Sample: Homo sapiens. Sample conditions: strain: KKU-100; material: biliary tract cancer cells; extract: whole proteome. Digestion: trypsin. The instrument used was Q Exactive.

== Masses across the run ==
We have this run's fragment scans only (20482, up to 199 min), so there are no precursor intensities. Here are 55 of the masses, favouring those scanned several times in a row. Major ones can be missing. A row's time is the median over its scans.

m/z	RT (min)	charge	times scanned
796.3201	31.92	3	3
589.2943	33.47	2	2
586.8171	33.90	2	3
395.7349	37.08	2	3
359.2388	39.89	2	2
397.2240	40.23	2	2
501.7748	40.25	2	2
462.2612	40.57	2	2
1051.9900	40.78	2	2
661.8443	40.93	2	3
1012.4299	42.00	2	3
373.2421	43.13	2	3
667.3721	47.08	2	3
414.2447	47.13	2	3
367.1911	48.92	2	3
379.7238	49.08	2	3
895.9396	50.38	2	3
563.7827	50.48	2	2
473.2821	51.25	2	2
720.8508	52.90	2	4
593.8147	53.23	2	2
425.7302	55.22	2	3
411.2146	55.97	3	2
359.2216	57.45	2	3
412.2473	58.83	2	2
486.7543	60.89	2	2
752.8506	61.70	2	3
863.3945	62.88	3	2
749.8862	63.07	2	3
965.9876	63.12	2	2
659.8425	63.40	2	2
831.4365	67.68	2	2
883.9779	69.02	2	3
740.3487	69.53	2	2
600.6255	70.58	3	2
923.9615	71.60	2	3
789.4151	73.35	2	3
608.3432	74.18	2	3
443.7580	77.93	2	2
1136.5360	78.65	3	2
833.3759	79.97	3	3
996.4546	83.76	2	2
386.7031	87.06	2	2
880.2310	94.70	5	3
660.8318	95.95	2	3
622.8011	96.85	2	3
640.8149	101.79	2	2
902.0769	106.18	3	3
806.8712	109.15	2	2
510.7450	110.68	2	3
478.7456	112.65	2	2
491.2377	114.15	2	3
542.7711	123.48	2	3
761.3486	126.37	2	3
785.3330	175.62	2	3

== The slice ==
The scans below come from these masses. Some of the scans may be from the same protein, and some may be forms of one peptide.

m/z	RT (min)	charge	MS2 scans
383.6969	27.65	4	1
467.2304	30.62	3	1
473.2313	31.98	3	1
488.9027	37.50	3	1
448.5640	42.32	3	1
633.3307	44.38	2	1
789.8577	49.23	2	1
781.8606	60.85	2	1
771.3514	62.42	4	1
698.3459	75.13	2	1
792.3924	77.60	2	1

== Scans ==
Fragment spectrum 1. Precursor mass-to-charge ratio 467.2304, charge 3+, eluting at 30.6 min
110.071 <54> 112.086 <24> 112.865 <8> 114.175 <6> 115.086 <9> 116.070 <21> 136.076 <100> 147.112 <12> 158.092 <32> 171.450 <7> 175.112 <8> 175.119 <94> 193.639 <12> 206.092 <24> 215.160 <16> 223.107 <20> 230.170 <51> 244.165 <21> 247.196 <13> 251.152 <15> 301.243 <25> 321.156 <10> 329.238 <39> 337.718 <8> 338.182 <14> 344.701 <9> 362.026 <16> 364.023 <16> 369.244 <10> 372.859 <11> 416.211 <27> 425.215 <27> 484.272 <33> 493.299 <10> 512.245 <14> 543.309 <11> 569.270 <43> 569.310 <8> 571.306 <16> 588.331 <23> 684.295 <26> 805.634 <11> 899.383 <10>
Match: (tmt)-RDSQDGSSYR [confident, 99%]
Peaks accounted for: y(1) (175.119), y(2) (338.182), y(3) (425.215), y(4) (512.245), y(5) (569.270), y(6) (684.295), y(8) (899.383), b(1)^2 (193.639), b(2)^2 (251.152), b(3) (588.331), b(5)^2 (416.211), y(1)-NH3 (158.092), y(2)-NH3 (321.156), b(2)-NH3 (484.272), b(3)-NH3 (571.306), imm. R-NH3 (112.086), imm. Y (136.076), cleaved tag (230.170)

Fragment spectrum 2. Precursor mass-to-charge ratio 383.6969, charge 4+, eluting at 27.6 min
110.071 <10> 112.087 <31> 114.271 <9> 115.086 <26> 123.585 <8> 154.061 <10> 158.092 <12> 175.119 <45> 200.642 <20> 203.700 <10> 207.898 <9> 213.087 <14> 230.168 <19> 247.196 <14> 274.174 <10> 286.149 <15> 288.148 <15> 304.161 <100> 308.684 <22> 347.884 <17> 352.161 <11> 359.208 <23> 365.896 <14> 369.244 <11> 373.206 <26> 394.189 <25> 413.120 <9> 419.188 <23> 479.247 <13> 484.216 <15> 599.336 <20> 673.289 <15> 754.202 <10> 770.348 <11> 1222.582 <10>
Match: (tmt)-RTEEPDRDER [confident, 99%]
Peaks accounted for: y(1) (175.119), y(2) (304.161), y(3) (419.188), y(4)^2 (288.148), y(6)^2 (394.189), b(3)^2 (308.684), b(4)^2 (373.206), b(6)^2 (479.247), y(1)-NH3 (158.092), y(2)-H2O (286.149), y(5)-NH3 (673.289), y(6)-NH3 (770.348), b(3)-NH3 (599.336), int PD (213.087), int PDRD (484.216), imm. R-NH3 (112.087)

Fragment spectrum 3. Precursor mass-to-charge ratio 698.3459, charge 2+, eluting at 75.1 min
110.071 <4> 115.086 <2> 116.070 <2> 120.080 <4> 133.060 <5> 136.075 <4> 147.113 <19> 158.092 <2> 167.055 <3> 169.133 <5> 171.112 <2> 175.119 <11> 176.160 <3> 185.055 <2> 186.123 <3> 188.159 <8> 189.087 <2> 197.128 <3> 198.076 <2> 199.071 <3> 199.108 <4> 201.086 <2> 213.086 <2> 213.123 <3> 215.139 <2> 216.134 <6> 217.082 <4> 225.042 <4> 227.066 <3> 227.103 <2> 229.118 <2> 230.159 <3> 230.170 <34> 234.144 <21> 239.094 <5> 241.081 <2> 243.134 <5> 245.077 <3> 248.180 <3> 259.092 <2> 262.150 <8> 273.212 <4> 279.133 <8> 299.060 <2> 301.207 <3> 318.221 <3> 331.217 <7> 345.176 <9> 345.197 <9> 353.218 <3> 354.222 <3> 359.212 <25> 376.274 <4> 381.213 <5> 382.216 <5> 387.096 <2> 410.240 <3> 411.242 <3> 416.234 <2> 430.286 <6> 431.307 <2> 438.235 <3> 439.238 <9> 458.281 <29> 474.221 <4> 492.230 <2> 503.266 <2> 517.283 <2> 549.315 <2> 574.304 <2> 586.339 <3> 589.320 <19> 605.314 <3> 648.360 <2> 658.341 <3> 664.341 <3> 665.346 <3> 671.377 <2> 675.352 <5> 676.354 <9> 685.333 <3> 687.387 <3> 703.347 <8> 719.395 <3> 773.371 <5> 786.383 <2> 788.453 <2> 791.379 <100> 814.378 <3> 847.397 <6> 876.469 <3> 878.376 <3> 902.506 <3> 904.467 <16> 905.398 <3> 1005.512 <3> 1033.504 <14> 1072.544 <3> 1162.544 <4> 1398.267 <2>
Match: (tmt)-DM(ox)GELIEGMR [fairly confident, 95%]
Peaks accounted for: y(1) (175.119), y(5) (605.314), b(1) (345.197), b(2) (492.230), b(5) (791.379), b(6) (904.467), b(7) (1033.504), y(1)-NH3 (158.092), b(2)-H2O (474.221), b(5)-H2O (773.371), a(6) (876.469), a(7) (1005.512), cleaved tag (230.170)

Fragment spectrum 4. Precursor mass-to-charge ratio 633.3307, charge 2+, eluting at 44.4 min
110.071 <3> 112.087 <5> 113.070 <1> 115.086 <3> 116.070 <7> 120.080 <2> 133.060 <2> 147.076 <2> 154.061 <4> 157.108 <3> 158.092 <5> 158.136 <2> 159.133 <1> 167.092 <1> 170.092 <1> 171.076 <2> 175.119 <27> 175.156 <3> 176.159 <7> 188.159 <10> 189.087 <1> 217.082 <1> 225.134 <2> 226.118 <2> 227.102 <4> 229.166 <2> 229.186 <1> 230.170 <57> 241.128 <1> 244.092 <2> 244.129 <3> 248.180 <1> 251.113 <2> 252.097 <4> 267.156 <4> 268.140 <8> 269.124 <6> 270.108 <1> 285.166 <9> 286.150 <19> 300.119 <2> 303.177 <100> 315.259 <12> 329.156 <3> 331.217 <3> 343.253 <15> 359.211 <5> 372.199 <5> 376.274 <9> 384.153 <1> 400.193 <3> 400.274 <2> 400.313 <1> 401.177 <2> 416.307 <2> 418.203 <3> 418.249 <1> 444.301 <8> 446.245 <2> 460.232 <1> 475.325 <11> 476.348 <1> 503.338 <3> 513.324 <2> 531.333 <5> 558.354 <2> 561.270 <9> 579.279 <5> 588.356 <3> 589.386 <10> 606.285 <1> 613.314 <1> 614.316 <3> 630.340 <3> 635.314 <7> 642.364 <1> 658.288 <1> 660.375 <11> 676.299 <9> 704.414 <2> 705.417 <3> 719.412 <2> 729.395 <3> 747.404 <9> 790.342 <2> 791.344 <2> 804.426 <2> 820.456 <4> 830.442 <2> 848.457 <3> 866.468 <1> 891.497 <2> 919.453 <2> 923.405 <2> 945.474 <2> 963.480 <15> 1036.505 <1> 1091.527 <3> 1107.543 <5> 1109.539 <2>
Match: (tmt)-LTSESTN(deam)QR [confident, 99%]
Peaks accounted for: y(1) (175.119), y(2) (303.177), y(3) (418.203), y(5) (606.285), y(8) (923.405), b(1) (343.253), b(2) (444.301), b(3) (531.333), b(4) (660.375), b(5) (747.404), b(6) (848.457), b(7) (963.480), y(1)-H2O (157.108), y(1)-NH3 (158.092), y(2)-H2O (285.166), y(2)-NH3 (286.150), y(3)-H2O (400.193), y(3)-NH3 (401.177), b(3)-H2O (513.324), b(4)-H2O (642.364), b(5)-H2O (729.395), b(6)-H2O (830.442), b(7)-H2O (945.474), a(1) (315.259), a(2) (416.307), a(3) (503.338), a(5) (719.412), a(6) (820.456), int TS-H2O (171.076), int TS (189.087), int SE (217.082), int N(deam)Q (244.092), imm. R-NH3 (112.087), cleaved tag (230.170)

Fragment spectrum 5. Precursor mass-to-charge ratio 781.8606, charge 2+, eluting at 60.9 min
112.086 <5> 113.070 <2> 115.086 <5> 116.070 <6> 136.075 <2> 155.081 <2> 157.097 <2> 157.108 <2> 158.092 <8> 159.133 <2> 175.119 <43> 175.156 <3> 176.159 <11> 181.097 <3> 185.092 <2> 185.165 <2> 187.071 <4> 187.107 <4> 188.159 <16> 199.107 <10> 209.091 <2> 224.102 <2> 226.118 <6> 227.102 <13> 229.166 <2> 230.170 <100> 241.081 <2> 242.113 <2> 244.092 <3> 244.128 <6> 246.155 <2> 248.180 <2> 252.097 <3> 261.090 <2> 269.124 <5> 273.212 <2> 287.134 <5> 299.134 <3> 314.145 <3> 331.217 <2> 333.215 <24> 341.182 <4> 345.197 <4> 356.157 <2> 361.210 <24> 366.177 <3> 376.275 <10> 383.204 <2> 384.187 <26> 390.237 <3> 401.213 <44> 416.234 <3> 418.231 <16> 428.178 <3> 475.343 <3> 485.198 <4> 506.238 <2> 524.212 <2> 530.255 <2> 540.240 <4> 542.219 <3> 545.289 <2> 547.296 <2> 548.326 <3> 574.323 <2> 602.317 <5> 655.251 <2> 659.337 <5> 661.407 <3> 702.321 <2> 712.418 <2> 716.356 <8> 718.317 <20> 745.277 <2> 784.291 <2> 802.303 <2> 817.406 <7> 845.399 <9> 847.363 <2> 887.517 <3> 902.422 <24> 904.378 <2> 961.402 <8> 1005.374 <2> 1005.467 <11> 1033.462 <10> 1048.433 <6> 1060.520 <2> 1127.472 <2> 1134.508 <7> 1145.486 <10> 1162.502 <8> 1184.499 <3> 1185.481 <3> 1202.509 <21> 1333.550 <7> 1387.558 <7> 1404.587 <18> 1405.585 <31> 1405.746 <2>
Match: (tmt)-MGPSGGEGMEPER [confident, 99%]
Peaks accounted for: y(1) (175.119), y(3) (401.213), y(4) (530.255), y(6) (718.317), y(7) (847.363), y(8) (904.378), y(9) (961.402), y(10) (1048.433), y(11) (1145.486), y(12) (1202.509), b(1) (361.210), b(2) (418.231), b(4) (602.317), b(5) (659.337), b(6) (716.356), b(7) (845.399), b(8) (902.422), b(9) (1033.462), b(10) (1162.502), y(1)-H2O (157.108), y(1)-NH3 (158.092), y(2)-NH3 (287.134), y(3)-H2O (383.204), y(3)-NH3 (384.187), y(11)-H2O (1127.472), y(12)-H2O (1184.499), y(12)-NH3 (1185.481), a(1) (333.215), a(2) (390.237), a(4) (574.323), a(7) (817.406), a(9) (1005.467), a(10) (1134.508), int GP (155.081), int PS-CO (157.097), int PS (185.092), int GE (187.071), int EP-CO (199.107), int EP-H2O (209.091), int GPS-H2O (224.102), int EP (227.102), int GPS (242.113), int GGE (244.092), int ME (261.090), int GPSG (299.134), int PSGGE (428.178), int PSGGEG (485.198), imm. R-NH3 (112.086), cleaved tag (230.170)

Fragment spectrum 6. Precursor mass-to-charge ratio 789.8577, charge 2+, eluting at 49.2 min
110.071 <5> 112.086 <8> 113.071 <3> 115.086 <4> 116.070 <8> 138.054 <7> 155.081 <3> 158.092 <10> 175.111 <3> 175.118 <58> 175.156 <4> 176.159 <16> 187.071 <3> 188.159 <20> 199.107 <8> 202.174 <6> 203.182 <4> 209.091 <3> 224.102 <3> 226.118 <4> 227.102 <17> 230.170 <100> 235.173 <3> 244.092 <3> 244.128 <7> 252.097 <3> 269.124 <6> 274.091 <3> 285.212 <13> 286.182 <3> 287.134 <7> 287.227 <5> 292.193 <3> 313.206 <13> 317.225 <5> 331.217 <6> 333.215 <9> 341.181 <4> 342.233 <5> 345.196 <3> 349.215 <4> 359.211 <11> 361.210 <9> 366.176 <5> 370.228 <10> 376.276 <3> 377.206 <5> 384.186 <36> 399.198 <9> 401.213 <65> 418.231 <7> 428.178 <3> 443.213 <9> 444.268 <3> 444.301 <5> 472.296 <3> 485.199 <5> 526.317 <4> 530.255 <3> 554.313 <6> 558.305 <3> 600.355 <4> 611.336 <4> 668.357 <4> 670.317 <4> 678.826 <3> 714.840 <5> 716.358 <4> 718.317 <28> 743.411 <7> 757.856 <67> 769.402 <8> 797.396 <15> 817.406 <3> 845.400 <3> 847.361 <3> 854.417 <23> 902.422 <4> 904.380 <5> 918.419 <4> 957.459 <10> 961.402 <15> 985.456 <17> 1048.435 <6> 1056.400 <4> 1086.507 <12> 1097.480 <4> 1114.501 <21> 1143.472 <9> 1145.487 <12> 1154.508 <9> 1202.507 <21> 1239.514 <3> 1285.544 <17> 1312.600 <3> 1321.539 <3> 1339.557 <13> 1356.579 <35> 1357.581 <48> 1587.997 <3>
Compared with scan 5, the neutral mass is about 15.99 Da heavier. Shared peaks include scan 5's y(4), y(6), y(7), y(8), y(9), y(10), y(11) and y(12). Shifted by that mass: scan 5's b(1) to 377.206, b(8) to 918.419.
Match: (tmt)-M(ox)GPSGGEGMEPER [confident, 99%]
Peaks accounted for: y(1) (175.118), y(3) (401.213), y(4) (530.255), y(6) (718.317), y(7) (847.361), y(8) (904.380), y(9) (961.402), y(10) (1048.435), y(11) (1145.487), y(12) (1202.507), b(1) (377.206), b(8) (918.419), y(1)-NH3 (158.092), y(2)-NH3 (287.134), y(3)-NH3 (384.186), b(2)-CH4SO (370.228), b(4)-CH4SO (554.313), b(5)-CH4SO (611.336), b(6)-CH4SO (668.357), b(7)-CH4SO (797.396), b(8)-CH4SO (854.417), b(9)-CH4SO (985.456), b(10)-CH4SO (1114.501), parent-CH4SO^2 (757.856), int GGE (244.092), int PSGGE (428.178), int PSGGEG (485.199), imm. R-NH3 (112.086), cleaved tag (230.170)

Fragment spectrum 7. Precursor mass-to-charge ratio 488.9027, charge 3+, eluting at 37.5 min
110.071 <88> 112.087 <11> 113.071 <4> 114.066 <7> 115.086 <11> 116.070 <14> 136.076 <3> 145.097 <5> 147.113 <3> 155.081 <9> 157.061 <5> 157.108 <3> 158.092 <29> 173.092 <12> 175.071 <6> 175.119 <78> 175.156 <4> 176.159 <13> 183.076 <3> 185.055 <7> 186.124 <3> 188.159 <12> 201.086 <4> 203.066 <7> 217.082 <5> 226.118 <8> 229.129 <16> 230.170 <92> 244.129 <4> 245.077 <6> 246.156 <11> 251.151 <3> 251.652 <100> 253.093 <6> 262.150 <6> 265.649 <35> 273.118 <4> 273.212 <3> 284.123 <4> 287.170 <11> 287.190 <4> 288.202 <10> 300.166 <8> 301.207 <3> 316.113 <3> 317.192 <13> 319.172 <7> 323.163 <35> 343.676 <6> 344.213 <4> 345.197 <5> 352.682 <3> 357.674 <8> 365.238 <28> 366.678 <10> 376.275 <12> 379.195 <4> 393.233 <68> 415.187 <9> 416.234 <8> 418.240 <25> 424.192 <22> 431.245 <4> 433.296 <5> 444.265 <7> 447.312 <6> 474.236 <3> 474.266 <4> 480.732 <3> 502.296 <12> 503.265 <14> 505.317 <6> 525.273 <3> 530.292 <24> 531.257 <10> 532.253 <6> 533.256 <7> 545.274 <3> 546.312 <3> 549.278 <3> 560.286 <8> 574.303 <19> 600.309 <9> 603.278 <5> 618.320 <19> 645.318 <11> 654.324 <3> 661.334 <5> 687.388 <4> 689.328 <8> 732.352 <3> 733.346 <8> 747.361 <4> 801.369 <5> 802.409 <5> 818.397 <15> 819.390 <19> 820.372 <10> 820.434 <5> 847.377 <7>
Match: (tmt)-YHDSDEATAAR [confident, 99%]
Peaks accounted for: y(1) (175.119), y(2) (246.156), y(3) (317.192), y(4) (418.240), y(6) (618.320), y(7) (733.346), y(8) (820.372), b(1) (393.233), b(2) (530.292), b(2)^2 (265.649), b(3) (645.318), b(3)^2 (323.163), b(4) (732.352), b(4)^2 (366.678), b(5) (847.377), b(5)^2 (424.192), y(1)-H2O (157.108), y(1)-NH3 (158.092), y(2)-NH3 (229.129), y(3)-NH3 (300.166), y(6)-H2O (600.309), b(4)-H2O^2 (357.674), b(5)-H2O^2 (415.187), a(1) (365.238), a(2) (502.296), int AT-CO (145.097), int AT-H2O (155.081), int AT (173.092), int DS-CO (175.071), int EA-H2O (183.076), int DS-H2O (185.055), int EA (201.086), int DS (203.066), int DE-CO (217.082), int ATA-H2O (226.118), int ATA (244.129), int DE (245.077), int HD (253.093), int DEA (316.113), imm. H (110.071), imm. R-NH3 (112.087), imm. Y (136.076), cleaved tag (230.170)

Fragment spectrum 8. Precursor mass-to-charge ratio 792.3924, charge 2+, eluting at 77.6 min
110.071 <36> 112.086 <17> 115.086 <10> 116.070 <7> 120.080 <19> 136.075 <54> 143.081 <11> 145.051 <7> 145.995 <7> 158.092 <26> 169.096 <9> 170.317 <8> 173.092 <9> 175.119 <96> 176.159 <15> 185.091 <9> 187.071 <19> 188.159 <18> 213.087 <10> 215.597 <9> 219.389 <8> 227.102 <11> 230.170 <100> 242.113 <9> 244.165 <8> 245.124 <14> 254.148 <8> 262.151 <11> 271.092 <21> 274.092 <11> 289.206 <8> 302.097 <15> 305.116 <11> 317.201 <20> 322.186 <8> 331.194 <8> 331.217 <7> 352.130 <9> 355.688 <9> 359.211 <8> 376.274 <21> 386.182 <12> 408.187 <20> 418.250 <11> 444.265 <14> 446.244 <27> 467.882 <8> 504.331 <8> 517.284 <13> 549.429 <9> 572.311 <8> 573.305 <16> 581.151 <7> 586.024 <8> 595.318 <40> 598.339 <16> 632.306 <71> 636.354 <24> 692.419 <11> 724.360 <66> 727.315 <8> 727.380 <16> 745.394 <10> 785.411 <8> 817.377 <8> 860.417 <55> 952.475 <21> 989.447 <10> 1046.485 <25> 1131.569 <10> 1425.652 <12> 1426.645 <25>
Match: (tmt)-SEADIDEGLYSR [confident, 99%]
Peaks accounted for: y(1) (175.119), y(2) (262.151), y(5) (595.318), y(6) (724.360), y(8) (952.475), b(1) (317.201), b(2) (446.244), b(3) (517.284), b(4) (632.306), b(5) (745.394), b(6) (860.417), b(8) (1046.485), y(1)-NH3 (158.092), y(2)-NH3 (245.124), y(3)-NH3 (408.187), b(5)-H2O (727.380), a(1) (289.206), a(2) (418.250), int AD (187.071), int DEG (302.097), imm. R-NH3 (112.086), imm. Y (136.075), cleaved tag (230.170)

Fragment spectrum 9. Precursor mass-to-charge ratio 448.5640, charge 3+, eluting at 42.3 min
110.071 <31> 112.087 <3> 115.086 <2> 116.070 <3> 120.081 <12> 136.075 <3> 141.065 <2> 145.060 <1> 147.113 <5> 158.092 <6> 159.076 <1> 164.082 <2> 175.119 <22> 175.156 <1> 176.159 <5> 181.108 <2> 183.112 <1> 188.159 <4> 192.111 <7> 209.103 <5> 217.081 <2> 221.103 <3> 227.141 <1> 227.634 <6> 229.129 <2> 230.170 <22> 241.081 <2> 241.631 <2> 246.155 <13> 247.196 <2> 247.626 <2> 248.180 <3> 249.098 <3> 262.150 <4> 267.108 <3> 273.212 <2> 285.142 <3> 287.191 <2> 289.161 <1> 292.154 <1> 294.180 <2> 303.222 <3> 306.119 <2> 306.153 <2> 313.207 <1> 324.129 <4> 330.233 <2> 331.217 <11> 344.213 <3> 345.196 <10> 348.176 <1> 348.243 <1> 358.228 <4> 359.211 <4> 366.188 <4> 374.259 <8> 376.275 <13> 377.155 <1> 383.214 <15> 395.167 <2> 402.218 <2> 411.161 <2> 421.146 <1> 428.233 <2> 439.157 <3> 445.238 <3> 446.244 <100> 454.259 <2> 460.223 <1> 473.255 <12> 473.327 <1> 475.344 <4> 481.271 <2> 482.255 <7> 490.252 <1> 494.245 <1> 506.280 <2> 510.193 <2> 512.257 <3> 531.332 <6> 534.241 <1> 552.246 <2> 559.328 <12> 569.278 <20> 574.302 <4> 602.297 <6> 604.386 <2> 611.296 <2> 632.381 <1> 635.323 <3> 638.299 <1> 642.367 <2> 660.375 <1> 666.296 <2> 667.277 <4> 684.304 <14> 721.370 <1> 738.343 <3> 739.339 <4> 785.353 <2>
Match: (tmt)-SS(ph)SLTLPSSR [doubtful, 15%] / (tmt)-SSS(ph)LTLPSSR [doubtful, 10%] / (tmt)-S(ph)SSLTLPSSR [doubtful, 5%]
These differ only in where the modification sits.
Peaks accounted for, assuming the first: y(1) (175.119), y(2) (262.150), y(4) (446.244), y(5) (559.328), y(6) (660.375), b(4) (684.304), b(5) (785.353), y(1)-NH3 (158.092), y(4)-H2O (428.233), y(6)-H2O (642.367), b(3)-H3PO4 (473.255), b(4)-H2O (666.296), imm. R-NH3 (112.087), cleaved tag (230.170)

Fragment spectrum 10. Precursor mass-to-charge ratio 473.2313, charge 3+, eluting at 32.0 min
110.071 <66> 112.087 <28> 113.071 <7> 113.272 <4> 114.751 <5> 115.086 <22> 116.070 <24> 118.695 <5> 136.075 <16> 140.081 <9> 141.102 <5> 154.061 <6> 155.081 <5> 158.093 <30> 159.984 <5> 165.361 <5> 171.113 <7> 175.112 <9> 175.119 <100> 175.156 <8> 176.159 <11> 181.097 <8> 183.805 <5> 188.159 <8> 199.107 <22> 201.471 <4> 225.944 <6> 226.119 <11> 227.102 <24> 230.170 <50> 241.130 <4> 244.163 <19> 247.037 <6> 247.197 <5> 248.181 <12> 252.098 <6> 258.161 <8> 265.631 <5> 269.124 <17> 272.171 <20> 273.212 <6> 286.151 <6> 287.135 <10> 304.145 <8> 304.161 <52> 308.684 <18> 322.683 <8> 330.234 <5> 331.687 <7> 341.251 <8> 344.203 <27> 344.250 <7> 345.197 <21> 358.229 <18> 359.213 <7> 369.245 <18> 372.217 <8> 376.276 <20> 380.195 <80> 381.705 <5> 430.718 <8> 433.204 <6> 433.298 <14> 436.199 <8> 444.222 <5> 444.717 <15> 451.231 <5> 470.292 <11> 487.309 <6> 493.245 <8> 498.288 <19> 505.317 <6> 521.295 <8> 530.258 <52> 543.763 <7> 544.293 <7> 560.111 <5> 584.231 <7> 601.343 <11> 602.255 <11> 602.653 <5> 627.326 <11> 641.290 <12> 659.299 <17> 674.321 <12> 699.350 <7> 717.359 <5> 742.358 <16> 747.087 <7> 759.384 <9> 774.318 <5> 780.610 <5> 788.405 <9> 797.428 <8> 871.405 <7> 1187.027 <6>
Match: (tmt)-REEDEPEER [confident, 99%]
Peaks accounted for: y(1) (175.119), y(2) (304.161), y(3) (433.204), y(4) (530.258), y(4)^2 (265.631), y(5) (659.299), y(6) (774.318), b(2)^2 (258.161), b(3)^2 (322.683), b(4) (759.384), b(4)^2 (380.195), b(5)^2 (444.717), b(6)^2 (493.245), y(1)-NH3 (158.093), y(2)-H2O (286.151), y(2)-NH3 (287.135), y(5)-H2O (641.290), b(2)-NH3 (498.288), b(3)-NH3 (627.326), b(4)-NH3 (742.358), b(5)-NH3 (871.405), b(5)-NH3^2 (436.199), imm. R-NH3 (112.087), cleaved tag (230.170)

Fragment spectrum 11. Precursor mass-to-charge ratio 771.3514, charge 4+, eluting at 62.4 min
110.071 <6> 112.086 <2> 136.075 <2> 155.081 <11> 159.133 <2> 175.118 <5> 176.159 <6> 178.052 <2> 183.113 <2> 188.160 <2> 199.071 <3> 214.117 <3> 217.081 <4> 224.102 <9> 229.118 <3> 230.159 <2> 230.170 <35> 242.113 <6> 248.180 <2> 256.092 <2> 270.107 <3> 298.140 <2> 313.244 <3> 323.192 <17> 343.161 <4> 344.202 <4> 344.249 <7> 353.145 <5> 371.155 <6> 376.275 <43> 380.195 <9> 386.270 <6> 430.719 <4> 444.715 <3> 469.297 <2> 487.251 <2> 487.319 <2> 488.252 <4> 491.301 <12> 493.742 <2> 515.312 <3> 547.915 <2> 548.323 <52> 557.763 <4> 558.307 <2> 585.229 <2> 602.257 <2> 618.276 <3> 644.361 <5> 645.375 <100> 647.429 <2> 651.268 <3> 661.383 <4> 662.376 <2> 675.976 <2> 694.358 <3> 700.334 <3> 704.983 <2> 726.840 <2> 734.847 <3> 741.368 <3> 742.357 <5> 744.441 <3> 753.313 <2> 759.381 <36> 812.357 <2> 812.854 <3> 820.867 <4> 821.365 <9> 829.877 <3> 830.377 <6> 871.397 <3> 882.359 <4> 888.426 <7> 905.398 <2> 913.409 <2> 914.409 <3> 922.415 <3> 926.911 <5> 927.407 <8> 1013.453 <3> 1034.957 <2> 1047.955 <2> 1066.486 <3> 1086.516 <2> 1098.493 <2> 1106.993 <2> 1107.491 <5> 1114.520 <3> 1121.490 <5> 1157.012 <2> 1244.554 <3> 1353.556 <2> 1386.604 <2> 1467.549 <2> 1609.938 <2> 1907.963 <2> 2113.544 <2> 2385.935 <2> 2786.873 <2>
Compared with scan 10, the neutral mass is about 1664.70 Da heavier. Recurring here: that scan's b(4), b(4)^2 and b(5)^2.
Match: (tmt)-REEDEPEERS(ph)GDETPGSEVPGDK(tmt) [leaning, 70%] / (tmt)-REEDEPEERSGDET(ph)PGSEVPGDK(tmt) [doubtful, 25%] / (tmt)-REEDEPEERSGDETPGS(ph)EVPGDK(tmt) [doubtful, 5%]
These differ only in where the modification sits.
Peaks accounted for, assuming the first: y(1) (376.275), y(2) (491.301), y(3) (548.323), y(4) (645.375), y(4)^2 (323.192), y(5) (744.441), b(1) (386.270), b(2) (515.312), b(3) (644.361), b(4) (759.381), b(4)^2 (380.195), b(5) (888.426), b(5)^2 (444.715), b(7) (1114.520), b(7)^2 (557.763), b(9)^2 (700.334), b(4)-H2O (741.368), b(4)-NH3 (742.357), b(5)-NH3 (871.397), b(10)-H3PO4^2 (734.847), b(12)-H3PO4^2 (820.867), a(2) (487.319), int PG (155.081), int SE-H2O (199.071), int SE (217.081), int PGS-H2O (224.102), int EV (229.118), int PGS (242.113), int PGD (270.107), int TPGS (343.161), int PGSE (371.155), imm. R-NH3 (112.086), cleaved tag (230.170)

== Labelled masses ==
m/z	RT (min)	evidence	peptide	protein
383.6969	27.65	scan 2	(tmt)-RTEEPDRDER	LUC7L3
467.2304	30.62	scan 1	(tmt)-RDSQDGSSYR	LASP1
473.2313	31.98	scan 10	(tmt)-REEDEPEER	HNRNPUL2
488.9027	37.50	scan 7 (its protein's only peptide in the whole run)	(tmt)-YHDSDEATAAR	DCTD (rests on one peptide)
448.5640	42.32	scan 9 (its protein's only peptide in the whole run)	(tmt)-SS(ph)SLTLPSSR (only a guess)	CIROP, if the peptide is right (rests on one peptide)
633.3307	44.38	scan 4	(tmt)-LTSESTN(deam)QR	TMED4
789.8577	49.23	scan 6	(tmt)-M(ox)GPSGGEGMEPER	LASP1
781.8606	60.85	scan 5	(tmt)-MGPSGGEGMEPER	LASP1
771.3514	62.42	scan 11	(tmt)-REEDEPEERS(ph)GDETPGSEVPGDK(tmt) (site uncertain)	HNRNPUL2
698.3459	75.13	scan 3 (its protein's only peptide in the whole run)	(tmt)-DM(ox)GELIEGMR	RGS12 (rests on one peptide)
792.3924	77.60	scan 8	(tmt)-SEADIDEGLYSR	UBA1

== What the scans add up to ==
- Scans 1, 5 and 6: 2 peptides of LIM and SH3 domain protein 1 (LASP1, Q14847). These scans cover residues 131-153 of its 261 residues.
- Scans 10 and 11: 2 peptides of Heterogeneous nuclear ribonucleoprotein U-like protein 2 (HNRNPUL2, Q1KMD3). These scans cover residues 152-174 of its 747 residues.